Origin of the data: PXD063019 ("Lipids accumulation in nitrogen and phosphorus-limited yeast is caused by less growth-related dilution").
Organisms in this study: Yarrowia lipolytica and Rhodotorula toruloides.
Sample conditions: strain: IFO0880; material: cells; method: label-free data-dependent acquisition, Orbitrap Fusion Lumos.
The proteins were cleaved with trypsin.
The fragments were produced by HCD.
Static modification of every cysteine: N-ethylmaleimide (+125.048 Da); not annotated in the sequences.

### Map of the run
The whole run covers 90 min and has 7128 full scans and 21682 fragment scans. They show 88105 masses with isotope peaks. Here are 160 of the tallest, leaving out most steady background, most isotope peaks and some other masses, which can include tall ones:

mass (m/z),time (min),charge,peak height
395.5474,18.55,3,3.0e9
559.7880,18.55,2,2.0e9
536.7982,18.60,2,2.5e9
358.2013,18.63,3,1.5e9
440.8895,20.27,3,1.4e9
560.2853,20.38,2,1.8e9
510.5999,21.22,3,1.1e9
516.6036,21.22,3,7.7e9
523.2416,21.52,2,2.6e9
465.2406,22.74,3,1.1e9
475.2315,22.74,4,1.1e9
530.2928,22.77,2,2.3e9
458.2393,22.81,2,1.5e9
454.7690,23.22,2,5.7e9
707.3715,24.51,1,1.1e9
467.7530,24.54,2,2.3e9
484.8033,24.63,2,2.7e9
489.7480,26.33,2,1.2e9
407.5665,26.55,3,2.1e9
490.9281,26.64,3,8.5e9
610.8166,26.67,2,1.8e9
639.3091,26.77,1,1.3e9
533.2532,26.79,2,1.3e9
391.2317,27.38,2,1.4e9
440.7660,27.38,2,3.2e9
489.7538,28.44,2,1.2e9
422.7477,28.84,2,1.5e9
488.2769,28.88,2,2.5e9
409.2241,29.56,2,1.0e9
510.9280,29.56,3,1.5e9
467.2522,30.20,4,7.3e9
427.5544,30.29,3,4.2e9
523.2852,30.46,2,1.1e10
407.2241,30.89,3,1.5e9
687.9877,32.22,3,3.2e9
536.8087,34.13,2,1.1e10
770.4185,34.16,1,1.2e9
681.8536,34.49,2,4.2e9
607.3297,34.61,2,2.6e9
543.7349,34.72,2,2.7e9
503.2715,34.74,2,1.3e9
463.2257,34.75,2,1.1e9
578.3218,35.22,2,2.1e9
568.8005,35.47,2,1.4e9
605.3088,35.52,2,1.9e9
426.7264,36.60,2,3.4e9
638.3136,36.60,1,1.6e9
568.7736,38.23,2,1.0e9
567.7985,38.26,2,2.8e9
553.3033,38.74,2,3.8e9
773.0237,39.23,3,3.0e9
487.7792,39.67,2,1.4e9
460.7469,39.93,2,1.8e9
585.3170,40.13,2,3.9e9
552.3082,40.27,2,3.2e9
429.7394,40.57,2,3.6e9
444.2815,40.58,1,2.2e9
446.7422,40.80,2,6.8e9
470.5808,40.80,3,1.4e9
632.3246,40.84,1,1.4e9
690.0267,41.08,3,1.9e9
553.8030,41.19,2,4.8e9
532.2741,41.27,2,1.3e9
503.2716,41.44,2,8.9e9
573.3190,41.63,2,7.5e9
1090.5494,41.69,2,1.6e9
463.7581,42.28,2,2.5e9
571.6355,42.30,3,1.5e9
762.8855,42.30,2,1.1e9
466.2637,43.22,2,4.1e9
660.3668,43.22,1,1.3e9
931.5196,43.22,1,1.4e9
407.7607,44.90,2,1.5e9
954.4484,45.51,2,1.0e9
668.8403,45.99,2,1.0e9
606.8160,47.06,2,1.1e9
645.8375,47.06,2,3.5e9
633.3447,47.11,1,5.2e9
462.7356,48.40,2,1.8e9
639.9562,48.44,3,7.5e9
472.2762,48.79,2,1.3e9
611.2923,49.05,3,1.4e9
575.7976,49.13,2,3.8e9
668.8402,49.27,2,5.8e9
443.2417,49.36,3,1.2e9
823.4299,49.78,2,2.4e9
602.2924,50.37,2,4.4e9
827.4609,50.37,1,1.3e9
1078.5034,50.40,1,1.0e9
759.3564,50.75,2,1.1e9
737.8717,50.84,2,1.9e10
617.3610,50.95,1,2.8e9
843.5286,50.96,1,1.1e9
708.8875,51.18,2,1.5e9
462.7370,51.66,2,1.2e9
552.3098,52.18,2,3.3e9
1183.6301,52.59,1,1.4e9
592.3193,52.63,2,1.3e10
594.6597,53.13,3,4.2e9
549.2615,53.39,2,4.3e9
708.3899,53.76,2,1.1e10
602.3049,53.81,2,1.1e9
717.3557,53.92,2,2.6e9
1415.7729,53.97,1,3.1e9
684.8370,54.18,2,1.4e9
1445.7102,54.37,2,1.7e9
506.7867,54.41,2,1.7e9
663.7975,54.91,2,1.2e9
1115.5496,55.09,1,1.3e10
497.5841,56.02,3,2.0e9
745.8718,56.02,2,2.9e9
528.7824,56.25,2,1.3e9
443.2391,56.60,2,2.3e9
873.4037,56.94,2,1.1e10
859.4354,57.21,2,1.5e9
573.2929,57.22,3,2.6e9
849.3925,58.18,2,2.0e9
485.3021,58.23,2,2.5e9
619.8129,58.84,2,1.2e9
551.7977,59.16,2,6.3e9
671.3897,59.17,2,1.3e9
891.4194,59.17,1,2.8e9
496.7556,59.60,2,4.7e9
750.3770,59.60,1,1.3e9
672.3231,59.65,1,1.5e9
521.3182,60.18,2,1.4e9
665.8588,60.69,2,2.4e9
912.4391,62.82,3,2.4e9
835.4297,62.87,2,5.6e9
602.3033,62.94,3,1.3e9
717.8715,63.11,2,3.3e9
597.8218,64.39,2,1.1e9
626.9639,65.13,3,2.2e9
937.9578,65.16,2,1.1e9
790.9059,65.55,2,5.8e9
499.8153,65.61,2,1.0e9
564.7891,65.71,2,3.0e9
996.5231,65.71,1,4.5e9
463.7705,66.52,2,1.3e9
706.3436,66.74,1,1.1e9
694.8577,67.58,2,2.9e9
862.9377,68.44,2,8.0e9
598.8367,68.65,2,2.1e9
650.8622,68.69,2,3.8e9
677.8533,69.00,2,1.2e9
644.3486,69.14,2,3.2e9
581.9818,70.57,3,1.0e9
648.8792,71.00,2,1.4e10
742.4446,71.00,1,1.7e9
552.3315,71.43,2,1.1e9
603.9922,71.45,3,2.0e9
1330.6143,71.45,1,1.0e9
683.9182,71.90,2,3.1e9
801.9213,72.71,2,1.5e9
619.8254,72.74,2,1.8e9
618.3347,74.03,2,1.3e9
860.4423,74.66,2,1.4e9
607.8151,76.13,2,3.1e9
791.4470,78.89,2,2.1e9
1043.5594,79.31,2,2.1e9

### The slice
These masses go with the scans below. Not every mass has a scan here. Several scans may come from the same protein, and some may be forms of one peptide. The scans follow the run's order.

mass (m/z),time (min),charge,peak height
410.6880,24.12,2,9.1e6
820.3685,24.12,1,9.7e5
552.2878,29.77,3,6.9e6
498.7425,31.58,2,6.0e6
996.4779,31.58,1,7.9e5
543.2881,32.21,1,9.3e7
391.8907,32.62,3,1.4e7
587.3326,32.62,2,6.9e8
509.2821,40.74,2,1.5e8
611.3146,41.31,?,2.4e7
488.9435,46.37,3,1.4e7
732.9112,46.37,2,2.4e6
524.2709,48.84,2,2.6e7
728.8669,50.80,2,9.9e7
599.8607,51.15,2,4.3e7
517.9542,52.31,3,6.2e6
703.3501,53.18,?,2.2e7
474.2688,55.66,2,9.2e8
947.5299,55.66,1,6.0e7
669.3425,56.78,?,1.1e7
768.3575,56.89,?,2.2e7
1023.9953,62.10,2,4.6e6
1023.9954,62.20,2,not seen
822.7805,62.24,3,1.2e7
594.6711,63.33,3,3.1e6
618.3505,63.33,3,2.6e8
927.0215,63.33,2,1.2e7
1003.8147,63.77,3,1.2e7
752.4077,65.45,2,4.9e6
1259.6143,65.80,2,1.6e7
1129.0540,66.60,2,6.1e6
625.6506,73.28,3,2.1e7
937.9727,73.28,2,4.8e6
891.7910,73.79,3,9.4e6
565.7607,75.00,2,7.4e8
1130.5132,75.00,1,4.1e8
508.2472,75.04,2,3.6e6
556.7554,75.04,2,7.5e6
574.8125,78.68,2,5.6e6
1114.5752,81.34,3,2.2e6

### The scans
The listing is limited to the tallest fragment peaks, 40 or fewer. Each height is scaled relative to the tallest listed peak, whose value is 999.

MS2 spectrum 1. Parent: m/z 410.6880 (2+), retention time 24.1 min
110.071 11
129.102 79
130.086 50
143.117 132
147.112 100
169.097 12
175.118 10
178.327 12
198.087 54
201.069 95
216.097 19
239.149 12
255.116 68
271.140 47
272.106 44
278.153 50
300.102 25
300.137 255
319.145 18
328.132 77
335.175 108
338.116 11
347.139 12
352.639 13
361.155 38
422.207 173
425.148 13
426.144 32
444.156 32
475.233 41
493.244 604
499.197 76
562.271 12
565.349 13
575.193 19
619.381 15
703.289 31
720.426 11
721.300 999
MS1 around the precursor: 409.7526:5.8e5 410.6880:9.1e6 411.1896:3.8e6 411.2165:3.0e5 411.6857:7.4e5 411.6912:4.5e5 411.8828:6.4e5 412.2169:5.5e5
Peaks accounted for:
- 147.112: y1 +K
- 278.153: y2 +M
- 335.175: y3 +G
- 422.207: y4 +S
- 493.244: y5 +A
- 721.300: y6 +C
- 361.155: y6++
- 328.132: b2 +VC
- 129.102: y1-H2O
- 130.086: y1-NH3
- 475.233: y5-H2O
- 703.289: y6-H2O
- 352.639: y6-NH3++
- 300.137: a2
- 198.087: internal ASG-H2O
- 216.097: internal ASG
- 272.106: internal CA-CO
- 300.102: internal CA
- 347.139: internal ASGM
- 444.156: internal CASG
ID: VCASGMK 0.99

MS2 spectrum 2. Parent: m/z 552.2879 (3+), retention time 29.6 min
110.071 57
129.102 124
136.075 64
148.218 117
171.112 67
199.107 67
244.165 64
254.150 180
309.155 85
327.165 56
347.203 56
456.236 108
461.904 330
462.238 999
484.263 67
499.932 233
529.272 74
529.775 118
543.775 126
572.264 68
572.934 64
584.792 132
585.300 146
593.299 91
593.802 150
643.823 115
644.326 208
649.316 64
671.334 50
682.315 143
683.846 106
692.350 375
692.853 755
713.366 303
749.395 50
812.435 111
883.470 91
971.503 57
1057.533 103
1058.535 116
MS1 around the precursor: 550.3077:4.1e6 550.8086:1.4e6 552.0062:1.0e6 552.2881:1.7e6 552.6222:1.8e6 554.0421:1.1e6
Peaks accounted for:
- 347.203: y3 +ATR
- 484.263: y4 +H
- 713.366: y7 +GAT
- 812.435: y8 +V
- 883.470: y9 +A
- 1057.533: y11 +SS
- 529.272: y11++
- 593.299: y12++ +Q
- 643.823: y13++ +T
- 692.350: y14++ +P
- 461.904: y14+++
- 584.792: y12-NH3++
- 254.150: b3-H2O
- 244.165: a3
- 309.155: internal PTQ-H2O
- 327.165: internal PTQ
- 572.264: internal PTQSSA
- 110.071: imm H
- 1058.535: y11 M+1
ID: ASLPTQSSAVGATHATR 0.99

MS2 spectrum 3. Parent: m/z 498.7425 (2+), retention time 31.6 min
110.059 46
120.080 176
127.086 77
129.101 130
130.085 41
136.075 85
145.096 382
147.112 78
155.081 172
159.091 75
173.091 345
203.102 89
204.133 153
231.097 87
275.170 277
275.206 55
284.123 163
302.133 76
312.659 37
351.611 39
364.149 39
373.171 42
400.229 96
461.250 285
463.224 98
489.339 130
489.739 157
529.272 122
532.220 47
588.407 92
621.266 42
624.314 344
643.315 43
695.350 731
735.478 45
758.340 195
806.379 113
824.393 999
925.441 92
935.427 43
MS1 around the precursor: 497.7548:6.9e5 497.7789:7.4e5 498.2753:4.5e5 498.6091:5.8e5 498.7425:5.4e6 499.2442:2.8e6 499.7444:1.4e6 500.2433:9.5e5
Peaks accounted for:
- 147.112: y1 +K
- 204.133: y2 +G
- 275.170: y3 +A
- 461.250: y4 +W
- 624.314: y5 +Y
- 312.659: y5++
- 695.350: y6 +A
- 824.393: y7 +E
- 925.441: y8 +T
- 463.224: y8++
- 173.091: b2 +AT
- 302.133: b3 +E
- 373.171: b4 +A
- 129.101: y1-H2O
- 130.085: y1-NH3
- 806.379: y7-H2O
- 155.081: b2-H2O
- 284.123: b3-H2O
- 145.096: a2
- 489.739: p-H2O++
- 203.102: internal TE-CO
- 231.097: internal TE
- 364.149: internal EAY
- 136.075: imm Y
- 159.091: imm W
ID: ATEAYWAGK 0.99

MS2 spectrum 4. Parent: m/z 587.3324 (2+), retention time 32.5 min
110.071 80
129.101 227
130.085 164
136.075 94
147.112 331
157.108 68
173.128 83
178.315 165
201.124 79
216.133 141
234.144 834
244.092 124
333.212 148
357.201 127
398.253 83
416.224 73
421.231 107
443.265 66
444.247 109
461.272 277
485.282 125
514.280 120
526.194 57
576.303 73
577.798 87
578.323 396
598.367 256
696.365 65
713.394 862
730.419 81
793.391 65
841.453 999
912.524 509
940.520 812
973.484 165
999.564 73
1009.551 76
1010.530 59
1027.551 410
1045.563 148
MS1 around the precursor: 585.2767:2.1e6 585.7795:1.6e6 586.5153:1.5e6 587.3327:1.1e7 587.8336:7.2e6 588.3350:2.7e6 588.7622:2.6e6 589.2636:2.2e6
Peaks accounted for:
- 147.112: y1 +K
- 234.144: y2 +S
- 333.212: y3 +V
- 461.272: y4 +Q
- 576.303: y5 +D
- 398.253: b4
- 485.282: b5 +S
- 598.367: b6 +I
- 713.394: b7 +D
- 357.201: b7++
- 841.453: b8 +Q
- 421.231: b8++
- 940.520: b9 +V
- 1027.551: b10 +S
- 514.280: b10++
- 129.101: y1-H2O
- 130.085: y1-NH3
- 216.133: y2-H2O
- 443.265: y4-H2O
- 444.247: y4-NH3
- 696.365: b7-NH3
- 1009.551: b10-H2O
- 1010.530: b10-NH3
- 912.524: a9
- 999.564: a10
- 578.323: p-H2O++
- 173.128: internal LS-CO
- 201.124: internal LS
- 244.092: internal DQ
ID: RAGLSIDQVSK 0.99

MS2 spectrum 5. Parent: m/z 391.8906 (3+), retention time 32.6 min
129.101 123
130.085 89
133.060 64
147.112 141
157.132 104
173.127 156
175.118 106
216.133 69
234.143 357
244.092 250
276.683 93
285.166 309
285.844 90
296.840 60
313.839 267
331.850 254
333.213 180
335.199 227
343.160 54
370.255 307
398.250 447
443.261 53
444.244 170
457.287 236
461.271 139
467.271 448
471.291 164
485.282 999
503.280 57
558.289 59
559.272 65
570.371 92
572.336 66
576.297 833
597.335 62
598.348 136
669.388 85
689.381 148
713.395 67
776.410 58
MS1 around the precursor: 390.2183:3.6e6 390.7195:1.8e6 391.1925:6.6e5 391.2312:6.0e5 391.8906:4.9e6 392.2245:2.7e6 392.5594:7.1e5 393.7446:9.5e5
Same neutral mass as scan 4, at another charge and at about the same time. Shared peaks include scan 4's b4, b5, b7, y1, y2, y3, y4 and y5.
Peaks accounted for:
- 147.112: y1 +K
- 234.143: y2 +S
- 333.213: y3 +V
- 461.271: y4 +Q
- 576.297: y5 +D
- 689.381: y6 +I
- 776.410: y7 +S
- 285.166: b3 +RAG
- 398.250: b4 +L
- 485.282: b5 +S
- 713.395: b7 +ID
- 129.101: y1-H2O
- 130.085: y1-NH3
- 216.133: y2-H2O
- 443.261: y4-H2O
- 444.244: y4-NH3
- 558.289: y5-H2O
- 559.272: y5-NH3
- 467.271: b5-H2O
- 370.255: a4
- 457.287: a5
- 244.092: internal DQ
- 343.160: internal DQV
ID: RAGLSIDQVSK 0.99

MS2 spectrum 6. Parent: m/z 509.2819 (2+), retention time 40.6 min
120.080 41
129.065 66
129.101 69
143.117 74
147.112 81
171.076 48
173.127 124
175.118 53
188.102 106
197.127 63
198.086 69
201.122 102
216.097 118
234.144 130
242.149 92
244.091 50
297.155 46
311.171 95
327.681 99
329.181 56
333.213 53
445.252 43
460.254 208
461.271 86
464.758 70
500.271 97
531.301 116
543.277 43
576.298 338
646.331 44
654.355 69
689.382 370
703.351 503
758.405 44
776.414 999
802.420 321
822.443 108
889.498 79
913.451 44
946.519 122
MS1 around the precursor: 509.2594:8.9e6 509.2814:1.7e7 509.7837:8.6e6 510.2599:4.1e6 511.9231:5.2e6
Compared with scan 5, the neutral mass is about 156.10 Da lighter. Recurring here: scan 5's y1, y2, y3, y4, y5, y6 and y7. Shifted by that mass: scan 5's b3 to 129.065 (b2 here), b4 to 242.149 (b3 here), b5 to 329.181 (b4 here).
Peaks accounted for:
- 147.112: y1 +K
- 234.144: y2 +S
- 333.213: y3 +V
- 461.271: y4 +Q
- 576.298: y5 +D
- 689.382: y6 +I
- 776.414: y7 +S
- 889.498: y8 +L
- 445.252: y8++
- 946.519: y9 +G
- 129.065: b2 +AG
- 242.149: b3 +L
- 329.181: b4 +S
- 129.101: y1-H2O
- 758.405: y7-H2O
- 464.758: y9-H2O++
- 311.171: b4-H2O
- 500.271: p-H2O++
- 173.127: internal LS-CO
- 201.122: internal LS
- 244.091: internal DQ
ID: AGLSIDQVSK 0.99
Probable second peptide in the scan: NTVGDAVWR, charge 2, m/z 509.26; its peaks: y1 175.118, b2 216.097, y4 531.301, y5 646.331, y6 703.351, y7 802.420

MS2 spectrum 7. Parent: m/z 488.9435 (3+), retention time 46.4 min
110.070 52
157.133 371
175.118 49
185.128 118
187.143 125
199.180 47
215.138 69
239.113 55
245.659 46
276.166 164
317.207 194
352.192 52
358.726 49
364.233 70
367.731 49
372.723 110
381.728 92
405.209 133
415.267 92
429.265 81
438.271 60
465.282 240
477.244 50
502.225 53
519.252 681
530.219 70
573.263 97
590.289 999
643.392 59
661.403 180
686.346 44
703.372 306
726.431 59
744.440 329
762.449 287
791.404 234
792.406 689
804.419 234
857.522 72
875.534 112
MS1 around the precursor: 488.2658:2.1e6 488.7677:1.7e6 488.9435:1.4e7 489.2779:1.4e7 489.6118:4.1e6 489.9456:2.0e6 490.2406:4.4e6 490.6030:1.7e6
Peaks accounted for:
- 175.118: y1 +R
- 276.166: y2 +T
- 405.209: y3 +E
- 519.252: y4 +N
- 590.289: y5 +A
- 703.372: y6 +L
- 352.192: y6++
- 804.419: y7 +T
- 364.233: b3 +LLH
- 465.282: b4 +T
- 661.403: b6 +PV
- 762.449: b7 +T
- 381.728: b7++
- 875.534: b8 +L
- 438.271: b8++
- 502.225: y4-NH3
- 573.263: y5-NH3
- 686.346: y6-NH3
- 643.392: b6-H2O
- 744.440: b7-H2O
- 372.723: b7-H2O++
- 857.522: b8-H2O
- 429.265: b8-H2O++
- 199.180: a2
- 157.133: internal LA-CO
- 185.128: internal LA
- 187.143: internal TL-CO
- 215.138: internal TL
- 239.113: internal HT
- 110.070: imm H
ID: LLHTPVTLANETR 0.99

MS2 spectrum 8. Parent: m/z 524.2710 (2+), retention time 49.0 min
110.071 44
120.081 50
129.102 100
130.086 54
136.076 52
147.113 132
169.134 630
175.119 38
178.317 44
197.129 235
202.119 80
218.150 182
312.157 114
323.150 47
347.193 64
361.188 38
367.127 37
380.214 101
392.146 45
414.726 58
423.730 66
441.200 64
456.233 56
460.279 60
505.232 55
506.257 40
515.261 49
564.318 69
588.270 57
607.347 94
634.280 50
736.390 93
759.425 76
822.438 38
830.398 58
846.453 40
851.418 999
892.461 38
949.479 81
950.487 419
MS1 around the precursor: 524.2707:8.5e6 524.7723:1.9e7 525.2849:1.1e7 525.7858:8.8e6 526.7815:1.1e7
Peaks accounted for:
- 147.113: y1 +K
- 218.150: y2 +A
- 347.193: y3 +E
- 460.279: y4 +L
- 607.347: y5 +F
- 736.390: y6 +E
- 851.418: y7 +D
- 950.487: y8 +V
- 197.129: b2 +PV
- 312.157: b3 +D
- 441.200: b4 +E
- 588.270: b5 +F
- 830.398: b7 +LE
- 129.102: y1-H2O
- 130.086: y1-NH3
- 169.134: a2
- 392.146: internal DEF
- 505.232: internal DEFL
- 120.081: imm F
ID: PVDEFLEAK 0.99

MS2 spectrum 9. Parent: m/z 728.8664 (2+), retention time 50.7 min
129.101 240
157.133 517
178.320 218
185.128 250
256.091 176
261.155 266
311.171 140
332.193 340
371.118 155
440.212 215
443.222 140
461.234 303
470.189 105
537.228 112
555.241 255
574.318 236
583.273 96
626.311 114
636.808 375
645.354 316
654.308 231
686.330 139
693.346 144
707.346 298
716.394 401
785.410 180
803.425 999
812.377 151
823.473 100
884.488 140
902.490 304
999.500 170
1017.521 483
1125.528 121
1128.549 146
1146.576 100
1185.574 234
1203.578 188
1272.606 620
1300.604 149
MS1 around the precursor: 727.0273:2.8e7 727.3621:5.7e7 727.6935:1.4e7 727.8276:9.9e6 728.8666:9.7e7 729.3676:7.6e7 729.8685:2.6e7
Peaks accounted for:
- 261.155: y2 +NK
- 332.193: y3 +A
- 461.234: y4 +E
- 574.318: y5 +L
- 645.354: y6 +A
- 716.394: y7 +A
- 803.425: y8 +S
- 902.490: y9 +V
- 1017.521: y10 +D
- 1203.578: y12 +GE
- 1272.606: y13 +S[Dehydrated]
- 636.808: y13++
- 693.346: y14++ +L
- 185.128: b2 +AL
- 311.171: b4 +S[Dehydrated]G
- 440.212: b5 +E
- 555.241: b6 +D
- 654.308: b7 +V
- 812.377: b9 +SA
- 1125.528: b12 +ALE
- 129.101: y1-H2O
- 443.222: y4-H2O
- 785.410: y8-H2O
- 884.488: y9-H2O
- 999.500: y10-H2O
- 1128.549: y11-H2O
- 1185.574: y12-H2O
- 537.228: b6-H2O
- 157.133: a2
- 626.311: a7
- 256.091: internal S[Dehydrated]GE
- 371.118: internal S[Dehydrated]GED
ID: ALS[Dehydrated]GEDVSAALEANK 0.60 / ALSGE[Dehydrated]DVSAALEANK 0.25

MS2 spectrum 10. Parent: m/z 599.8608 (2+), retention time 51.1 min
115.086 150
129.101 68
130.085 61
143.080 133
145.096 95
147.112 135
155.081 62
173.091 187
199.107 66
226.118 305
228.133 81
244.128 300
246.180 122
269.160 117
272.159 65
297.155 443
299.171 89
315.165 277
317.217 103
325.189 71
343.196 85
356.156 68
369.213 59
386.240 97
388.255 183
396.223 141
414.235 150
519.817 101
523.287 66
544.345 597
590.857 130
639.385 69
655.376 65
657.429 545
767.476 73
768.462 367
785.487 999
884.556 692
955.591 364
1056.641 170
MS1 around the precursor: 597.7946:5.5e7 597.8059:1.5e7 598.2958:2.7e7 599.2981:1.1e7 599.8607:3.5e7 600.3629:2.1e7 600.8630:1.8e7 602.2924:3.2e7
Peaks accounted for:
- 147.112: y1 +K
- 246.180: y2 +V
- 317.217: y3 +A
- 388.255: y4 +A
- 544.345: y6 +GV
- 657.429: y7 +L
- 785.487: y8 +Q
- 884.556: y9 +V
- 955.591: y10 +A
- 1056.641: y11 +T
- 143.080: b2 +AA
- 244.128: b3 +T
- 315.165: b4 +A
- 414.235: b5 +V
- 655.376: b7 +QL
- 129.101: y1-H2O
- 130.085: y1-NH3
- 768.462: y8-NH3
- 519.817: y11-H2O++
- 226.118: b3-H2O
- 297.155: b4-H2O
- 396.223: b5-H2O
- 115.086: a2
- 386.240: a5
- 590.857: p-H2O++
- 145.096: internal AT-CO
- 155.081: internal AT-H2O
- 173.091: internal AT
- 228.133: internal VQ
- 272.159: internal TAV
- 299.171: internal AVQ
- 343.196: internal ATAV
ID: AATAVQLGVAAVK 0.99

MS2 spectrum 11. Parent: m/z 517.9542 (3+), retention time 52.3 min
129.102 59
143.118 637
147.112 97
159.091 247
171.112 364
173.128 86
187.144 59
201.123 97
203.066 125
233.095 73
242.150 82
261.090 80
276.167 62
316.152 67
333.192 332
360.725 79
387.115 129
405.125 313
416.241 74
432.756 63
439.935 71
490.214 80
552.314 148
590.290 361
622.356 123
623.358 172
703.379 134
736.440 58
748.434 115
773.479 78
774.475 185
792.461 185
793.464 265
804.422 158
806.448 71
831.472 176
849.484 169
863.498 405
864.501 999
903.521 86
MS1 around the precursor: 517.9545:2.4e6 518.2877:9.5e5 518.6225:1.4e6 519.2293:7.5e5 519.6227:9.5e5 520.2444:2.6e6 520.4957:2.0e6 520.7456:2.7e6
Against scan 7, this peptide measures about 87.03 Da heavier. The peaks in common include scan 7's y2, y5, y6 and y7. Shifted by that mass: that scan's b4 to 552.314 (b5 here), b6 to 748.434 (b7 here), b7 to 849.484 (b8 here).
Peaks accounted for:
- 276.167: y2 +TR
- 590.290: y5 +ANE
- 703.379: y6 +L
- 804.422: y7 +T
- 201.123: b2 +SL
- 552.314: b5 +LHT
- 748.434: b7 +PV
- 849.484: b8 +T
- 831.472: b8-H2O
- 416.241: b8-H2O++
- 173.128: a2
ID: SLLHTPVTLANETR 0.90

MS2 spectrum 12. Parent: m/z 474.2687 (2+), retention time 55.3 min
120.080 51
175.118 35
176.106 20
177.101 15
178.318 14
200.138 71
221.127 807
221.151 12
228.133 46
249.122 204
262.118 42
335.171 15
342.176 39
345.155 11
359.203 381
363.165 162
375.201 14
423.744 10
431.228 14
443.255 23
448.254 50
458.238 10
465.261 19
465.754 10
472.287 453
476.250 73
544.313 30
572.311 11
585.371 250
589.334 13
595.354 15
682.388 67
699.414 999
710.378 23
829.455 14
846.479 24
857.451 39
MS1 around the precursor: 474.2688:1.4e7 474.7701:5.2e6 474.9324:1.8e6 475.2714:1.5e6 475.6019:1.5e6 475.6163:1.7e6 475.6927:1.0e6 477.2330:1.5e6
Peaks accounted for:
- 175.118: y1 +R
- 359.203: y3 +PS
- 472.287: y4 +I
- 585.371: y5 +I
- 699.414: y6 +N
- 846.479: y7 +F
- 423.744: y7++
- 249.122: b2 +TF
- 363.165: b3 +N
- 476.250: b4 +I
- 589.334: b5 +I
- 342.176: y3-NH3
- 228.133: y4-NH3++
- 682.388: y6-NH3
- 829.455: y7-NH3
- 345.155: b3-H2O
- 458.238: b4-H2O
- 572.311: b5-NH3
- 221.127: a2
- 335.171: a3
- 448.254: a4
- 465.261: p-H2O++
- 465.754: p-NH3++
- 262.118: internal FN
- 375.201: internal FNI
- 120.080: imm F
ID: TFNIIPSR 0.99

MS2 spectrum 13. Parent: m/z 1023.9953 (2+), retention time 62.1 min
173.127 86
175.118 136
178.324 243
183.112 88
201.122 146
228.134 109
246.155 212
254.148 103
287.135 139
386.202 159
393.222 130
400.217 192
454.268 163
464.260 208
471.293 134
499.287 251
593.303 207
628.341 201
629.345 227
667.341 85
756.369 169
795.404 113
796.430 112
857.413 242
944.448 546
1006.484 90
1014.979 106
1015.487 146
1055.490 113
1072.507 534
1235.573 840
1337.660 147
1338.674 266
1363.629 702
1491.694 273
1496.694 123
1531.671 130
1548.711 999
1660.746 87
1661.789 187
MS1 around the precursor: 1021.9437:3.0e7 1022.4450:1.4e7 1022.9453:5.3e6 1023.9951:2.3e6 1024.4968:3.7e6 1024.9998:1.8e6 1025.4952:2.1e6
Peaks accounted for:
- 175.118: y1 +R
- 246.155: y2 +A
- 393.222: y3 +F
- 464.260: y4 +A
- 593.303: y5 +E
- 756.369: y6 +Y
- 857.413: y7 +T
- 944.448: y8 +S
- 1072.507: y9 +Q
- 1235.573: y10 +Y
- 1363.629: y11 +Q
- 1491.694: y12 +Q
- 1548.711: y13 +G
- 1661.789: y14 +L
- 201.122: b2 +VT
- 386.202: b4 +AN
- 499.287: b5 +L
- 1055.490: y9-NH3
- 1531.671: y13-NH3
- 183.112: b2-H2O
- 254.148: b3-H2O
- 667.341: b7-NH3
- 795.404: b8-NH3
- 173.127: a2
- 471.293: a5
- 1014.979: p-H2O++
- 1015.487: p-NH3++
- 228.134: internal NL
- 287.135: internal TAN
- 400.217: internal TANL
ID: VTANLGQQYQSTYEAFAR 0.99

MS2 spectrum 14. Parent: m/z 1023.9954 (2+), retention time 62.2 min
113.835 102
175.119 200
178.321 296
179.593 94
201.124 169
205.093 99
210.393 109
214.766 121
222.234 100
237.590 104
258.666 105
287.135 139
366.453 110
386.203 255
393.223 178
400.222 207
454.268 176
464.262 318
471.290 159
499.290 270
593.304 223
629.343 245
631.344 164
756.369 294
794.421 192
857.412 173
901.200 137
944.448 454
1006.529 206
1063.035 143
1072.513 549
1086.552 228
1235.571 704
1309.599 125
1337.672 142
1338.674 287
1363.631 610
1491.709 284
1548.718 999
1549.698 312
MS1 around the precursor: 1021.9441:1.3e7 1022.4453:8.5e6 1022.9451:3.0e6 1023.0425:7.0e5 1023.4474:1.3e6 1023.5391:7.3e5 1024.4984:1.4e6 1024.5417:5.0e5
The same precursor as scan 13 and at about the same time. Recurring here: scan 13's y6, y7, y8, y9, y10, y11, y12 and y13.
Peaks accounted for:
- 175.119: y1 +R
- 393.223: y3 +FA
- 464.262: y4 +A
- 593.304: y5 +E
- 756.369: y6 +Y
- 857.412: y7 +T
- 944.448: y8 +S
- 1072.513: y9 +Q
- 1235.571: y10 +Y
- 1363.631: y11 +Q
- 1491.709: y12 +Q
- 1548.718: y13 +G
- 201.124: b2 +VT
- 386.203: b4 +AN
- 499.290: b5 +L
- 794.421: b8-H2O
- 471.290: a5
- 287.135: internal TAN
- 400.222: internal TANL
ID: VTANLGQQYQSTYEAFAR 0.99

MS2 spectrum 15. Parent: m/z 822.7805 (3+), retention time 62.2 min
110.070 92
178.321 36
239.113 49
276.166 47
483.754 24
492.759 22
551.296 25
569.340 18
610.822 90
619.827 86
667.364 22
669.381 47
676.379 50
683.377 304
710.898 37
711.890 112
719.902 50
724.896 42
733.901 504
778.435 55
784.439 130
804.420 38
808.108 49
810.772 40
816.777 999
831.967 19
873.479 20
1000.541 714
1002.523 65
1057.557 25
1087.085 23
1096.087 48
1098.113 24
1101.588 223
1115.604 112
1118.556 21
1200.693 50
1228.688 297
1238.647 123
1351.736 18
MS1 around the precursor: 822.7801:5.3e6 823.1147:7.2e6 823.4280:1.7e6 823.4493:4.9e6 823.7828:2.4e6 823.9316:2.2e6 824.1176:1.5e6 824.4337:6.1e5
Compared with scan 11, this peptide measures about 914.48 Da heavier. Shared peaks include that scan's y2 and y7. Moved by the same mass: scan 11's b2 to 1115.604 (b11 here).
Peaks accounted for:
- 276.166: y2 +TR
- 804.420: y7
- 1000.541: y9 +PV
- 1101.588: y10 +T
- 551.296: y10++
- 1238.647: y11 +H
- 619.827: y11++
- 1351.736: y12 +L
- 1098.113: y21++
- 784.439: y22+++ +R
- 569.340: b5
- 1002.523: b10
- 1115.604: b11 +L
- 1228.688: b12 +L
- 683.377: b13++ +H
- 733.901: b14++ +T
- 831.967: b16++ +PV
- 1096.087: b21++
- 610.822: y11-H2O++
- 667.364: y12-H2O++
- 492.759: b10-H2O++
- 724.896: b14-H2O++
- 873.479: b17-H2O++
- 1087.085: b21-H2O++
- 1200.693: a12
- 816.777: p-H2O+++
- 239.113: internal HT
- 110.070: imm H
ID: DRVVVATSSSLLHTPVTLANETR 0.90

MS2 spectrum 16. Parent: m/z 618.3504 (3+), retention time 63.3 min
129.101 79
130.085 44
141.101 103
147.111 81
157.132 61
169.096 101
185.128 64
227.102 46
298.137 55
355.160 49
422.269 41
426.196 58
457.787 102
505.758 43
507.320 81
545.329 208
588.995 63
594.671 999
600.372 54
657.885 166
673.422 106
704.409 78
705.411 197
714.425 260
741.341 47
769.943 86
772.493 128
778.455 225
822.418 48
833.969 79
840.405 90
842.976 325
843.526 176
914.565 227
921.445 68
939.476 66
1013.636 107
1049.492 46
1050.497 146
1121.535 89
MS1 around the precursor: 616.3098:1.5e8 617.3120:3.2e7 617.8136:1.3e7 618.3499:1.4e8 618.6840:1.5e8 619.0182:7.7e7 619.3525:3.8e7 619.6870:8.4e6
Peaks accounted for:
- 147.111: y1 +K
- 545.329: y5
- 673.422: y6 +K
- 772.493: y7 +V
- 843.526: y8 +A
- 422.269: y8++
- 914.565: y9 +A
- 457.787: y9++
- 1013.636: y10 +V
- 507.320: y10++
- 600.372: y12++ +SV
- 657.885: y13++ +D
- 714.425: y14++ +L
- 778.455: y15++ +Q
- 842.976: y16++ +E
- 594.671: y17+++ +P
- 169.096: b2 +AP
- 298.137: b3 +E
- 426.196: b4 +Q
- 741.341: b7 +LDS
- 840.405: b8 +V
- 939.476: b9 +V
- 129.101: y1-H2O
- 130.085: y1-NH3
- 705.411: y14-H2O++
- 769.943: y15-NH3++
- 833.969: y16-H2O++
- 141.101: a2
- 227.102: internal PE
- 355.160: internal PEQ
ID: APEQLDSVVAAVKPTSLK 0.99

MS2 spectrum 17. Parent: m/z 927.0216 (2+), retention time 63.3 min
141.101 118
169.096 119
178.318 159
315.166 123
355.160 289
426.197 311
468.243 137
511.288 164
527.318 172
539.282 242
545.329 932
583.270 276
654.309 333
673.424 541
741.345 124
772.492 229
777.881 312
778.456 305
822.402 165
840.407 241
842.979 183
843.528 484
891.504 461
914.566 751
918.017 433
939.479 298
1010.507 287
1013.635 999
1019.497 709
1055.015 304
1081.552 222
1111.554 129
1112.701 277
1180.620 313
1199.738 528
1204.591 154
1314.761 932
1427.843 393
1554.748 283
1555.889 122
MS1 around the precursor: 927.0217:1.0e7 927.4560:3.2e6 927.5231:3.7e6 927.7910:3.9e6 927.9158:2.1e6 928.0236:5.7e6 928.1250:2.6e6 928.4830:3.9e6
Same neutral mass as scan 16, in a different charge state and at about the same time. The peaks in common include scan 16's y5, y6, y7, y8, y9, y10, y15++ and y16++.
Peaks accounted for:
- 545.329: y5
- 673.424: y6 +K
- 772.492: y7 +V
- 843.528: y8 +A
- 914.566: y9 +A
- 1013.635: y10 +V
- 1112.701: y11 +V
- 1199.738: y12 +S
- 1314.761: y13 +D
- 1427.843: y14 +L
- 778.456: y15++ +Q
- 842.979: y16++ +E
- 891.504: y17++ +P
- 169.096: b2 +AP
- 426.197: b4 +EQ
- 539.282: b5 +L
- 654.309: b6 +D
- 741.345: b7 +S
- 840.407: b8 +V
- 939.479: b9 +V
- 1010.507: b10 +A
- 1081.552: b11 +A
- 1180.620: b12 +V
- 527.318: y5-H2O
- 822.402: b8-H2O
- 141.101: a2
- 511.288: a5
- 918.017: p-H2O++
- 355.160: internal PEQ
- 468.243: internal PEQL
- 583.270: internal PEQLD
ID: APEQLDSVVAAVKPTSLK 0.99

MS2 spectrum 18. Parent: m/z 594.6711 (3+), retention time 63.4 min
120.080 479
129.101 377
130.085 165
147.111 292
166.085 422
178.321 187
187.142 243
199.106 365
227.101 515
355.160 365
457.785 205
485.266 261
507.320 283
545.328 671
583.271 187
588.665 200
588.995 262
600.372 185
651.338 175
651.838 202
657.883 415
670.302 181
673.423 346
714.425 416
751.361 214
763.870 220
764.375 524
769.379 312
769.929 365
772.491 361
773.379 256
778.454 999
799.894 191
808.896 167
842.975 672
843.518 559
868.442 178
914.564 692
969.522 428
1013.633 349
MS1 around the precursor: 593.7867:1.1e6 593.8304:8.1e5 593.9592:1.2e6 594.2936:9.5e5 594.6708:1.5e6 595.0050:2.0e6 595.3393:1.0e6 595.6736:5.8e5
Against scan 17, the neutral mass is about 71.04 Da lighter. The two peak together, so the shorter may have broken off the longer in the ion source. The peaks in common include that scan's y5, y6, y7, y9, y10, y15++ and y16++. Moved by the same mass: scan 17's b4 to 355.160 (b3 here), b6 to 583.271 (b5 here), b7 to 670.302 (b6 here), b9 to 868.442 (b8 here).
Peaks accounted for:
- 147.111: y1 +K
- 545.328: y5
- 673.423: y6 +K
- 772.491: y7 +V
- 914.564: y9 +AA
- 457.785: y9++
- 1013.633: y10 +V
- 507.320: y10++
- 600.372: y12++ +SV
- 657.883: y13++ +D
- 714.425: y14++ +L
- 778.454: y15++ +Q
- 842.975: y16++ +E
- 227.101: b2 +PE
- 355.160: b3 +Q
- 583.271: b5 +LD
- 670.302: b6 +S
- 868.442: b8 +VV
- 129.101: y1-H2O
- 130.085: y1-NH3
- 751.361: b7-H2O
- 199.106: a2
- 588.665: p-H2O+++
- 588.995: p-NH3+++
ID: PEQLDSVVAAVKPTSLK 0.99

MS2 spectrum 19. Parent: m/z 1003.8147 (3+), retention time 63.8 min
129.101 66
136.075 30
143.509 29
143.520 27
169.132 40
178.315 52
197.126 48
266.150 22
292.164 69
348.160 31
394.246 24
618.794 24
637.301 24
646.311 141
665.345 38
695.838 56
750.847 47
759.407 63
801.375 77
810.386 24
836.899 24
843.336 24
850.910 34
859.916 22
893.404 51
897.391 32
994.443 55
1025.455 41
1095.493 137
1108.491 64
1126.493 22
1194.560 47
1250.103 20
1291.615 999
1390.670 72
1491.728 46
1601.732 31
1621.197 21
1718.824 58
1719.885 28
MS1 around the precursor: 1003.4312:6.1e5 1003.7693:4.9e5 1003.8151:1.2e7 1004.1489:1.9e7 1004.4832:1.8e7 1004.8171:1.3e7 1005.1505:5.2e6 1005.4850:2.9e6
Peaks accounted for:
- 665.345: y5
- 893.404: y6 +C
- 994.443: y7 +T
- 1095.493: y8 +T
- 1194.560: y9 +V
- 1291.615: y10 +P
- 646.311: y10++
- 1491.728: y12 +TV
- 759.407: b7
- 1390.670: b14
- 695.838: b14++
- 810.386: b17++ +GAT
- 1718.824: b18 +V
- 859.916: b18++
- 637.301: y10-H2O++
- 1025.455: y19-NH3++
- 1250.103: y24-NH3++
- 348.160: b3-H2O
- 750.847: b16-H2O++
- 1601.732: b17-H2O
- 801.375: b17-H2O++
- 850.910: b18-H2O++
- 266.150: internal PPA
- 292.164: internal YK
- 394.246: internal KPPA
- 136.075: imm Y
ID: TTYKPPAPSSSSADGATVPVTTCPVYMR 0.90

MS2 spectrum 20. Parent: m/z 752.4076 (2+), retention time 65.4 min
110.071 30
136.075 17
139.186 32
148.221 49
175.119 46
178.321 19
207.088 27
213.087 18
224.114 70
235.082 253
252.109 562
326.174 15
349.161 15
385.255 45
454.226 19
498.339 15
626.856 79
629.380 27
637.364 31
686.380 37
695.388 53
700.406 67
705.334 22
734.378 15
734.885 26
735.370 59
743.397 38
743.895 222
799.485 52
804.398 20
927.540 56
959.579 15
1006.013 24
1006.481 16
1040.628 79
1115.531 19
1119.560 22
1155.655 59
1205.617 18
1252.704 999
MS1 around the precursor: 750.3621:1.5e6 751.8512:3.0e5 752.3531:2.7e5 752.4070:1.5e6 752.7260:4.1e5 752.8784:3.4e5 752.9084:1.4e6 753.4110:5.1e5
Peaks accounted for:
- 175.119: y1 +R
- 385.255: y3 +PI
- 498.339: y4 +L
- 629.380: y5 +M
- 799.485: y7 +VA
- 927.540: y8 +Q
- 1040.628: y9 +L
- 1155.655: y10 +D
- 1252.704: y11 +P
- 626.856: y11++
- 695.388: y12++ +H
- 252.109: b2 +NH
- 349.161: b3 +P
- 705.334: b6 +DLQ
- 804.398: b7 +V
- 1006.481: b9 +AM
- 1119.560: b10 +L
- 686.380: y12-H2O++
- 235.082: b2-NH3
- 224.114: a2
- 743.397: p-H2O++
- 743.895: p-NH3++
- 213.087: internal PD
- 454.226: internal PDLQ
- 110.071: imm H
ID: NHPDLQVAMLPIR 0.99

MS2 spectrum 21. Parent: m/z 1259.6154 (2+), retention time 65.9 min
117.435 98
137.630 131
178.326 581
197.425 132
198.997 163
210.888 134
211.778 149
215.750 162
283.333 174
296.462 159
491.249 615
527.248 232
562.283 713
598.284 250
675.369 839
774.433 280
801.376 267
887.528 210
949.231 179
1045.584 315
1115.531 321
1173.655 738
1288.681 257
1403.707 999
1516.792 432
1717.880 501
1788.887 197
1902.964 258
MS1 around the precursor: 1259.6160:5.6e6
Peaks accounted for:
- 491.249: y4
- 562.283: y5 +A
- 675.369: y6 +L
- 774.433: y7 +V
- 887.528: y8 +L
- 1045.584: y10 +SA
- 1173.655: y12 +GA
- 1288.681: y13 +D
- 1403.707: y14 +N[Deamidated]
- 1516.792: y15 +L
- 1717.880: y17 +SN
- 1788.887: y18 +A
- 1902.964: y19 +N
- 801.376: b9
- 1115.531: b12 +SNL
- 527.248: b6-H2O
- 598.284: b7-H2O
ID: DGTVTAANASNLN[Deamidated]DGASALVLASQEK 0.98

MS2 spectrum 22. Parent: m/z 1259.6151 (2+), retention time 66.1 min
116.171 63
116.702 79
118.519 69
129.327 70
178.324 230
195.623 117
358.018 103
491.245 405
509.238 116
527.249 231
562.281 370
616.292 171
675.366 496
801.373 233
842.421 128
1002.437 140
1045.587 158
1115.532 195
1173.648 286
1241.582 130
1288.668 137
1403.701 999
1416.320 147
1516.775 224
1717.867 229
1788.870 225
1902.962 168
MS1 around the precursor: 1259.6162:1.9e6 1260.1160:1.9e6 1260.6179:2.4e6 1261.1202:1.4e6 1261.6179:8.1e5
Same precursor as scan 21 and at about the same time. The peaks in common include scan 21's y5, y6, y10, y12, y13, y14, y15 and y17.
Peaks accounted for:
- 491.245: y4
- 562.281: y5 +A
- 675.366: y6 +L
- 1045.587: y10
- 1173.648: y12 +GA
- 1288.668: y13 +D
- 1403.701: y14 +N[Deamidated]
- 1516.775: y15 +L
- 1717.867: y17 +SN
- 616.292: b7
- 801.373: b9 +NA
- 1002.437: b11 +SN
- 1115.532: b12 +L
- 527.249: b6-H2O
ID: DGTVTAANASNLN[Deamidated]DGASALVLASQEK 0.90

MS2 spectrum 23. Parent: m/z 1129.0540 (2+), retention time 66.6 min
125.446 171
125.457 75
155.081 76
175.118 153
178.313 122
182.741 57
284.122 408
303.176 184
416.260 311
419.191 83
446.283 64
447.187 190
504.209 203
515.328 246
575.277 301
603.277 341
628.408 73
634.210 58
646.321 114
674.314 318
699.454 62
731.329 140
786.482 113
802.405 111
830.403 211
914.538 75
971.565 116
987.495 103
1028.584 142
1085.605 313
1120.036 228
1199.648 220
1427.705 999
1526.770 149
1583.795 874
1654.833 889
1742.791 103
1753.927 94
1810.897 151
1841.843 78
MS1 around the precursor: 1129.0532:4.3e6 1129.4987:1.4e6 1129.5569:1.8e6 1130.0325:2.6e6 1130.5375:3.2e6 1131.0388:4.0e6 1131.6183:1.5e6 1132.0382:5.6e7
Peaks accounted for:
- 175.118: y1 +R
- 303.176: y2 +Q
- 416.260: y3 +I
- 515.328: y4 +V
- 628.408: y5 +I
- 699.454: y6 +A
- 786.482: y7 +S
- 914.538: y9 +GA
- 971.565: y10 +G
- 1028.584: y11 +G
- 1085.605: y12 +G
- 1199.648: y13 +N
- 1427.705: y14 +C
- 1526.770: y15 +V
- 1583.795: y16 +G
- 1654.833: y17 +A
- 987.495: y20++ +YGV
- 155.081: b2 +PG
- 284.122: b3 +E
- 447.187: b4 +Y
- 504.209: b5 +G
- 603.277: b6 +V
- 674.314: b7 +A
- 731.329: b8 +G
- 830.403: b9 +V
- 1742.791: b19
- 1841.843: b20 +V
- 419.191: a4
- 575.277: a6
- 646.321: a7
- 802.405: a9
- 1120.036: p-H2O++
ID: PGEYGVAGVCNGGGGASAIVIQR 0.99

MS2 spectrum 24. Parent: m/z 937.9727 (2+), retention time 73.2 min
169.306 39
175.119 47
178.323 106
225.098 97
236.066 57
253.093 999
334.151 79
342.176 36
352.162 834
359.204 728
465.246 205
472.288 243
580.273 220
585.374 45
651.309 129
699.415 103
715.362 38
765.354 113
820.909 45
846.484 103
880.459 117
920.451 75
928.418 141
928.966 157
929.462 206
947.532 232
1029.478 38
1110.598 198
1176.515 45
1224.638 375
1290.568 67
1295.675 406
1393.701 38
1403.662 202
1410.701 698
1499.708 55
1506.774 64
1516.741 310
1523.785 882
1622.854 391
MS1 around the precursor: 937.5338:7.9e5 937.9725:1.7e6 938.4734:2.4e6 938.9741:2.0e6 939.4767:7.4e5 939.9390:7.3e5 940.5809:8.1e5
Against scan 12, this peptide measures about 927.41 Da heavier. The peaks in common include that scan's y1, y3, y4, y5, y6 and y7. Moved by the same mass: that scan's b3 to 1290.568 (b11 here), b4 to 1403.662 (b12 here), b5 to 1516.741 (b13 here).
Peaks accounted for:
- 175.119: y1 +R
- 359.204: y3 +PS
- 472.288: y4 +I
- 585.374: y5 +I
- 699.415: y6 +N
- 846.484: y7 +F
- 947.532: y8 +T
- 1110.598: y9 +Y
- 1224.638: y10 +N
- 1295.675: y11 +A
- 1410.701: y12 +D
- 1523.785: y13 +L
- 1622.854: y14 +V
- 880.459: y15++ +H
- 253.093: b2 +DH
- 352.162: b3 +V
- 465.246: b4 +L
- 580.273: b5 +D
- 651.309: b6 +A
- 765.354: b7 +N
- 928.418: b8 +Y
- 1290.568: b11 +TFN
- 1403.662: b12 +I
- 1516.741: b13 +I
- 342.176: y3-NH3
- 334.151: b3-H2O
- 1499.708: b13-NH3
- 225.098: a2
- 928.966: p-H2O++
- 929.462: p-NH3++
ID: DHVLDANYTFNIIPSR 0.99

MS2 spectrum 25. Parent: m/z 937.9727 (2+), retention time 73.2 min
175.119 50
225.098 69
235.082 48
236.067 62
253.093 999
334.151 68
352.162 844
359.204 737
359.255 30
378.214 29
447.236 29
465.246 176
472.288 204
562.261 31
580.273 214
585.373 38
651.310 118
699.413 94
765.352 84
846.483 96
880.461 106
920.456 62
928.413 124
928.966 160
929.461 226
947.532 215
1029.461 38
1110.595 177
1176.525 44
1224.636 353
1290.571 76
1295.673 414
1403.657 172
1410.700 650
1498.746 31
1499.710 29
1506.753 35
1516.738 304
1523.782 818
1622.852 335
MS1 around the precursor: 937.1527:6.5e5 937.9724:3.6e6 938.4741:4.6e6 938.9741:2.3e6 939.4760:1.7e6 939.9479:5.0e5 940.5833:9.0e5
Same precursor as scan 24 and at about the same time. Shared peaks include scan 24's y8, y9, y10, y11, y12, y13, y14 and y15++.
Peaks accounted for:
- 175.119: y1 +R
- 359.204: y3 +PS
- 472.288: y4 +I
- 585.373: y5 +I
- 699.413: y6 +N
- 846.483: y7 +F
- 947.532: y8 +T
- 1110.595: y9 +Y
- 1224.636: y10 +N
- 1295.673: y11 +A
- 1410.700: y12 +D
- 1523.782: y13 +L
- 1622.852: y14 +V
- 880.461: y15++ +H
- 253.093: b2 +DH
- 352.162: b3 +V
- 465.246: b4 +L
- 580.273: b5 +D
- 651.310: b6 +A
- 765.352: b7 +N
- 928.413: b8 +Y
- 1029.461: b9 +T
- 1176.525: b10 +F
- 1290.571: b11 +N
- 1403.657: b12 +I
- 1516.738: b13 +I
- 1506.753: y13-NH3
- 235.082: b2-H2O
- 334.151: b3-H2O
- 447.236: b4-H2O
- 562.261: b5-H2O
- 1499.710: b13-NH3
- 225.098: a2
- 928.966: p-H2O++
- 929.461: p-NH3++
ID: DHVLDANYTFNIIPSR 0.99

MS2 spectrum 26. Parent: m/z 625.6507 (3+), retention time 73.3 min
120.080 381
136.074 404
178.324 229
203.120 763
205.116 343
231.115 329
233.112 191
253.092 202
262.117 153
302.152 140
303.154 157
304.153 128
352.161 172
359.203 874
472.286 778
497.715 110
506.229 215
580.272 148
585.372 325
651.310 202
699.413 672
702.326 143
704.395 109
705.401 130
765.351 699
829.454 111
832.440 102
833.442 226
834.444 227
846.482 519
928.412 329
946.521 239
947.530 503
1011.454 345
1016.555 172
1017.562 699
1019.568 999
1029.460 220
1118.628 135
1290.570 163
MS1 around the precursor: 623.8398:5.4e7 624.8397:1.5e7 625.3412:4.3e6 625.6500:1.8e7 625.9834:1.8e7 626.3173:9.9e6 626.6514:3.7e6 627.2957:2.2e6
The same neutral mass as scan 24, in a different charge state and at about the same time. The peaks in common include scan 24's b8, b11, y3, y4, y5, y6, y7 and y8.
Peaks accounted for:
- 359.203: y3 +PSR
- 472.286: y4 +I
- 585.372: y5 +I
- 699.413: y6 +N
- 846.482: y7 +F
- 947.530: y8 +T
- 253.092: b2 +DH
- 352.161: b3 +V
- 580.272: b5 +LD
- 651.310: b6 +A
- 765.351: b7 +N
- 928.412: b8 +Y
- 1029.460: b9 +T
- 1290.570: b11 +FN
- 702.326: b12++ +I
- 829.454: y7-NH3
- 1011.454: b9-H2O
- 506.229: b9-H2O++
- 262.117: internal FN
- 120.080: imm F
- 136.074: imm Y
ID: DHVLDANYTFNIIPSR 0.99

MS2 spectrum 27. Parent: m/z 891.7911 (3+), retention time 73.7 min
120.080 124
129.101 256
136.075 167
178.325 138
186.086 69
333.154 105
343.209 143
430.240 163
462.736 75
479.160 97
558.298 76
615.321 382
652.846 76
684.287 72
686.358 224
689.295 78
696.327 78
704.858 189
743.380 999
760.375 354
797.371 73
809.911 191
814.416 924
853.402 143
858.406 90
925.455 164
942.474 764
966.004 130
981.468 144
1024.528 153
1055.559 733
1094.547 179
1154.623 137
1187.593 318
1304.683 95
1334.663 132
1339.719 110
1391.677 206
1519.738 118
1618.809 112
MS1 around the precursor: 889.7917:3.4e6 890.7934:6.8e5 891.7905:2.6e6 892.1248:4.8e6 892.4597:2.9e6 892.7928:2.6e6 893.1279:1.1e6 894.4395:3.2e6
Peaks accounted for:
- 343.209: y3 +PAR
- 430.240: y4 +S
- 558.298: y5 +Q
- 615.321: y6 +G
- 686.358: y7 +A
- 743.380: y8 +G
- 814.416: y9 +A
- 942.474: y10 +Q
- 1055.559: y11 +L
- 1154.623: y12 +V
- 1339.719: y14 +GQ
- 1024.528: b9
- 1187.593: b10 +Y
- 1334.663: b11 +F
- 1391.677: b12 +G
- 1519.738: b13 +Q
- 760.375: b13++
- 1618.809: b14 +V
- 809.911: b14++
- 966.004: b17++ +LQA
- 925.455: y10-NH3
- 462.736: y10-H2O++
- 186.086: internal GQ
- 333.154: internal FGQ
- 684.287: internal PDQVED
- 120.080: imm F
- 136.075: imm Y
ID: VKPDQVEDLYFGQVLQAGAGQSPAR 0.98

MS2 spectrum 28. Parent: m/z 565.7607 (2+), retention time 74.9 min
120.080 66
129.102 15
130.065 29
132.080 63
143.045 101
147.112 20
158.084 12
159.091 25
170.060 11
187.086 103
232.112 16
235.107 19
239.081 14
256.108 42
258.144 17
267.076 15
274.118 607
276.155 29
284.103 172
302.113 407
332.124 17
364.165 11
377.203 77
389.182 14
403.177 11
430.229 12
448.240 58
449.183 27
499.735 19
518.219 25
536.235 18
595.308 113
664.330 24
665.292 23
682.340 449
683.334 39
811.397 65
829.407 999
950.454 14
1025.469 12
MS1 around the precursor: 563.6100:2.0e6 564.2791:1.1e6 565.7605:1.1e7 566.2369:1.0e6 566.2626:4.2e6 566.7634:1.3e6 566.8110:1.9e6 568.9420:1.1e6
Peaks accounted for:
- 147.112: y1 +K
- 276.155: y2 +E
- 377.203: y3 +T
- 448.240: y4 +A
- 595.308: y5 +F
- 682.340: y6 +S
- 829.407: y7 +F
- 302.113: b2 +DW
- 449.183: b3 +F
- 129.102: y1-H2O
- 258.144: y2-H2O
- 430.229: y4-H2O
- 664.330: y6-H2O
- 811.397: y7-H2O
- 499.735: y8-NH3++
- 284.103: b2-H2O
- 274.118: a2
- 235.107: internal FS
- 120.080: imm F
- 159.091: imm W
ID: DWFSFATEK 0.99

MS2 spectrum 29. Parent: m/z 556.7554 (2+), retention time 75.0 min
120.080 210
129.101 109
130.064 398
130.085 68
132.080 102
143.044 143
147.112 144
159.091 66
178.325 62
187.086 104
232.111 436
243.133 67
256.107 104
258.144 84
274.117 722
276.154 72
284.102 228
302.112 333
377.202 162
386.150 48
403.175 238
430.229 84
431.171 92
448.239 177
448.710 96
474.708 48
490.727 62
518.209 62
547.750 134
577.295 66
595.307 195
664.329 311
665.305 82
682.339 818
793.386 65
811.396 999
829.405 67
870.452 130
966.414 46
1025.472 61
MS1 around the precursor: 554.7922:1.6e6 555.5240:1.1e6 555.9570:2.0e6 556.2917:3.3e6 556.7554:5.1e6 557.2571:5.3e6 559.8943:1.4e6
Compared with scan 28, the neutral mass is about 18.01 Da lighter. Recurring here: that scan's b2, y1, y2, y3, y4 and y5. Moved by the same mass: that scan's y6 to 664.329, y7 to 811.396.
Peaks accounted for:
- 147.112: y1 +K
- 276.154: y2 +E
- 377.202: y3 +T
- 448.239: y4 +A
- 595.307: y5 +F
- 664.329: y6 +S[Dehydrated]
- 811.396: y7 +F
- 302.112: b2 +DW
- 129.101: y1-H2O
- 130.085: y1-NH3
- 258.144: y2-H2O
- 430.229: y4-H2O
- 577.295: y5-H2O
- 793.386: y7-H2O
- 490.727: y8-NH3++
- 284.102: b2-H2O
- 431.171: b3-H2O
- 274.117: a2
- 547.750: p-H2O++
- 403.175: internal WFS[Dehydrated]
- 120.080: imm F
- 159.091: imm W
ID: DWFS[Dehydrated]FATEK 0.50 / D[Dehydrated]WFSFATEK 0.05

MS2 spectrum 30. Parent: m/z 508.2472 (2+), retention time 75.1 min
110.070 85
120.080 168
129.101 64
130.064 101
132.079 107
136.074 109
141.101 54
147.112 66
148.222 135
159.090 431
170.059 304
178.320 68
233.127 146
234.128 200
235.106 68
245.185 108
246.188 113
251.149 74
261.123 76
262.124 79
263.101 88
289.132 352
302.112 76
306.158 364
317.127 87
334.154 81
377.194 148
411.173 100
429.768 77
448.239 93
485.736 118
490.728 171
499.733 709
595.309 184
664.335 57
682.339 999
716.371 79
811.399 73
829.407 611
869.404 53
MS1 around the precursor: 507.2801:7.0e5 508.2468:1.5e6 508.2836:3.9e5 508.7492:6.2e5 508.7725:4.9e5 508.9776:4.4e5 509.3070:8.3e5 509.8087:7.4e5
Relative to scan 28, this peptide measures about 115.03 Da lighter. Shared peaks include scan 28's y1, y4, y5, y6 and y7. Moved by the same mass: that scan's b3 to 334.154 (b2 here).
Peaks accounted for:
- 147.112: y1 +K
- 448.239: y4 +ATE
- 595.309: y5 +F
- 682.339: y6 +S
- 829.407: y7 +F
- 334.154: b2 +WF
- 129.101: y1-H2O
- 811.399: y7-H2O
- 306.158: a2
- 499.733: p-NH3++
- 235.106: internal FS
- 120.080: imm F
- 159.090: imm W
ID: WFSFATEK 0.99

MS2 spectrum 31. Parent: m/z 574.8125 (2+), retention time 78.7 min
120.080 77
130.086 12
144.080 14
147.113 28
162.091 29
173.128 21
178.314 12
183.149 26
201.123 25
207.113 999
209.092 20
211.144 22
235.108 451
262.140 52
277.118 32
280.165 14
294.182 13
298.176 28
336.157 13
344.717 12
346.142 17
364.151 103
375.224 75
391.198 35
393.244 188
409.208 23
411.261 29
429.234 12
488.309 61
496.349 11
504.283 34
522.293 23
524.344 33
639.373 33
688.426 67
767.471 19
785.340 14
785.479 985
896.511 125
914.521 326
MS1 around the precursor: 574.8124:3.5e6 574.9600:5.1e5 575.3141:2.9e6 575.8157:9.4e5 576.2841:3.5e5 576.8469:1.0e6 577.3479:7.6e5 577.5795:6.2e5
Peaks accounted for:
- 147.113: y1 +K
- 262.140: y2 +D
- 375.224: y3 +L
- 488.309: y4 +L
- 688.426: y6 +LS
- 344.717: y6++
- 785.479: y7 +P
- 393.244: y7++
- 914.521: y8 +E
- 235.108: b2 +SF
- 364.151: b3 +E
- 130.086: y1-NH3
- 767.471: y7-H2O
- 896.511: y8-H2O
- 522.293: y9-H2O++
- 346.142: b3-H2O
- 207.113: a2
- 336.157: a3
- 173.128: internal LS-CO
- 183.149: internal PL-CO
- 201.123: internal LS
- 211.144: internal PL
- 277.118: internal FE
- 280.165: internal PLS-H2O
- 298.176: internal PLS
- 411.261: internal PLSL
- 429.234: internal SLLD
- 524.344: internal PLSLL
- 639.373: internal PLSLLD
- 120.080: imm F
ID: SFEPLSLLDK 0.99

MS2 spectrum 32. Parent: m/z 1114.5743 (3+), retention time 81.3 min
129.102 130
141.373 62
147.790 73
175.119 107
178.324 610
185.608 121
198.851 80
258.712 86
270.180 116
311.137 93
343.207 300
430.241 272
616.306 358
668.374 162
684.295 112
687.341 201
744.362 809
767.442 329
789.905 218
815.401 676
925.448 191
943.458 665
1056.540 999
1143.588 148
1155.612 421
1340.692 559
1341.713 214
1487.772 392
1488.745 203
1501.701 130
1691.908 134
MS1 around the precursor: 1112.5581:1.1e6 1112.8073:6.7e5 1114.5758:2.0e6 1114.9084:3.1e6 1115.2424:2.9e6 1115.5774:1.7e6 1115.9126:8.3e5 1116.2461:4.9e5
Peaks accounted for:
- 175.119: y1 +R
- 343.207: y3 +PA
- 430.241: y4 +S
- 616.306: y6 +GQ[Deamidated]
- 687.341: y7 +A
- 744.362: y8 +G
- 815.401: y9 +A
- 943.458: y10 +Q
- 1056.540: y11 +L
- 1155.612: y12 +V
- 1340.692: y14 +GQ
- 1487.772: y15 +F
- 270.180: b3 +GVL
- 668.374: b7
- 767.442: b8 +V
- 789.905: b15++
- 1691.908: b16 +L
- 1143.588: b21++
- 925.448: y10-H2O
- 129.102: a2
- 311.137: internal YF
ID: GVLAQAQVKPDQVEDLYFGQVLQAGAGQ[Deamidated]SPAR 0.95

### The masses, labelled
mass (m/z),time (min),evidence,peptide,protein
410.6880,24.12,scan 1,VCASGMK,acetyl-CoA C-acetyltransferase (A0A2T0AI07)
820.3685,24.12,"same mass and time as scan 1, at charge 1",VCASGMK,acetyl-CoA C-acetyltransferase (A0A2T0AI07)
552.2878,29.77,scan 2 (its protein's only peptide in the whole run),ASLPTQSSAVGATHATR,BTB domain-containing protein (A0A0K3CP01) (rests on one peptide)
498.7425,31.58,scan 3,ATEAYWAGK,5-methyltetrahydropteroyltriglutamate--homocysteine S-methyltransferase (A0A2T0A131)
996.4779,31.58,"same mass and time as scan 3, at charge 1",ATEAYWAGK,5-methyltetrahydropteroyltriglutamate--homocysteine S-methyltransferase (A0A2T0A131)
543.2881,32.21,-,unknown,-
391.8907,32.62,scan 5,RAGLSIDQVSK,acetyl-CoA C-acetyltransferase (A0A2T0AI07)
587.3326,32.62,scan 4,RAGLSIDQVSK,acetyl-CoA C-acetyltransferase (A0A2T0AI07)
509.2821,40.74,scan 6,AGLSIDQVSK,acetyl-CoA C-acetyltransferase (A0A2T0AI07)
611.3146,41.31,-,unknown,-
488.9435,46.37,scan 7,LLHTPVTLANETR,5-methyltetrahydropteroyltriglutamate--homocysteine S-methyltransferase (A0A2T0A131)
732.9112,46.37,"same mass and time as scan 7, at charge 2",LLHTPVTLANETR,5-methyltetrahydropteroyltriglutamate--homocysteine S-methyltransferase (A0A2T0A131)
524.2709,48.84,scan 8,PVDEFLEAK,5-methyltetrahydropteroyltriglutamate--homocysteine S-methyltransferase (A0A2T0A131)
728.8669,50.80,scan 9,ALS[Dehydrated]GEDVSAALEANK (site uncertain),5-methyltetrahydropteroyltriglutamate--homocysteine S-methyltransferase (A0A2T0A131)
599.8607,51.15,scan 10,AATAVQLGVAAVK,acetyl-CoA C-acetyltransferase (A0A2T0AI07)
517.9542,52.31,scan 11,SLLHTPVTLANETR,5-methyltetrahydropteroyltriglutamate--homocysteine S-methyltransferase (A0A2T0A131)
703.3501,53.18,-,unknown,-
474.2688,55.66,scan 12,TFNIIPSR,5-methyltetrahydropteroyltriglutamate--homocysteine S-methyltransferase (A0A2T0A131)
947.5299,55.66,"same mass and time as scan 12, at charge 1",TFNIIPSR,5-methyltetrahydropteroyltriglutamate--homocysteine S-methyltransferase (A0A2T0A131)
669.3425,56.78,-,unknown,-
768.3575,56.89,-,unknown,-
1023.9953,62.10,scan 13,VTANLGQQYQSTYEAFAR,5-methyltetrahydropteroyltriglutamate--homocysteine S-methyltransferase (A0A2T0A131)
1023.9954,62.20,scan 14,VTANLGQQYQSTYEAFAR,5-methyltetrahydropteroyltriglutamate--homocysteine S-methyltransferase (A0A2T0A131)
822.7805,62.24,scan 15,DRVVVATSSSLLHTPVTLANETR,5-methyltetrahydropteroyltriglutamate--homocysteine S-methyltransferase (A0A2T0A131)
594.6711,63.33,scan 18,PEQLDSVVAAVKPTSLK,5-methyltetrahydropteroyltriglutamate--homocysteine S-methyltransferase (A0A2T0A131)
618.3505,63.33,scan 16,APEQLDSVVAAVKPTSLK,5-methyltetrahydropteroyltriglutamate--homocysteine S-methyltransferase (A0A2T0A131)
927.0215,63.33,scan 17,APEQLDSVVAAVKPTSLK,5-methyltetrahydropteroyltriglutamate--homocysteine S-methyltransferase (A0A2T0A131)
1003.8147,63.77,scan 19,TTYKPPAPSSSSADGATVPVTTCPVYMR,Maintenance of telomere capping protein 1 (A0A0K3CFL7)
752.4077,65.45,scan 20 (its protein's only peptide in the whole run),NHPDLQVAMLPIR,O-methyltransferase-domain containing protein (A0A2T0AEK2) (rests on one peptide)
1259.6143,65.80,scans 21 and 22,DGTVTAANASNLN[Deamidated]DGASALVLASQEK,acetyl-CoA C-acetyltransferase (A0A2T0AI07)
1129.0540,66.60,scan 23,PGEYGVAGVCNGGGGASAIVIQR,acetyl-CoA C-acetyltransferase (A0A2T0AI07)
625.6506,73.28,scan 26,DHVLDANYTFNIIPSR,5-methyltetrahydropteroyltriglutamate--homocysteine S-methyltransferase (A0A2T0A131)
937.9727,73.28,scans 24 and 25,DHVLDANYTFNIIPSR,5-methyltetrahydropteroyltriglutamate--homocysteine S-methyltransferase (A0A2T0A131)
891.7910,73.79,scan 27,VKPDQVEDLYFGQVLQAGAGQSPAR,acetyl-CoA C-acetyltransferase (A0A2T0AI07)
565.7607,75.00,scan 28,DWFSFATEK,5-methyltetrahydropteroyltriglutamate--homocysteine S-methyltransferase (A0A2T0A131)
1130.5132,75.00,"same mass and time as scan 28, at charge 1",DWFSFATEK,5-methyltetrahydropteroyltriglutamate--homocysteine S-methyltransferase (A0A2T0A131)
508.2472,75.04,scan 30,WFSFATEK,5-methyltetrahydropteroyltriglutamate--homocysteine S-methyltransferase (A0A2T0A131)
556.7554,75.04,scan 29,DWFS[Dehydrated]FATEK (uncertain),"5-methyltetrahydropteroyltriglutamate--homocysteine S-methyltransferase (A0A2T0A131), if the peptide is right"
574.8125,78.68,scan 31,SFEPLSLLDK,5-methyltetrahydropteroyltriglutamate--homocysteine S-methyltransferase (A0A2T0A131)
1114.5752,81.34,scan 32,GVLAQAQVKPDQVEDLYFGQVLQAGAGQ[Deamidated]SPAR,acetyl-CoA C-acetyltransferase (A0A2T0AI07)

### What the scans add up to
- Scans 1, 4, 5, 6, 10, 21, 22, 23, 27 and 32: 8 peptides of acetyl-CoA C-acetyltransferase (AAT19DRAFT_8678, A0A2T0AI07). These scans cover residues 90-134, 154-160, 302-327, 366-376 and 431-453 of its 454 residues.
- Scans 3, 7, 8, 9, 11, 12, 13, 14, 15, 16, 17, 18, 24, 25, 26, 28, 30 and 31: 14 peptides of 5-methyltetrahydropteroyltriglutamate--homocysteine S-methyltransferase (AAT19DRAFT_9825, A0A2T0A131). These scans cover residues 21-29, 67-82, 141-149, 180-189, 220-237, 275-292, 325-347, 354-362 and 372-386 of its 767 residues. Scan 29 may belong here too.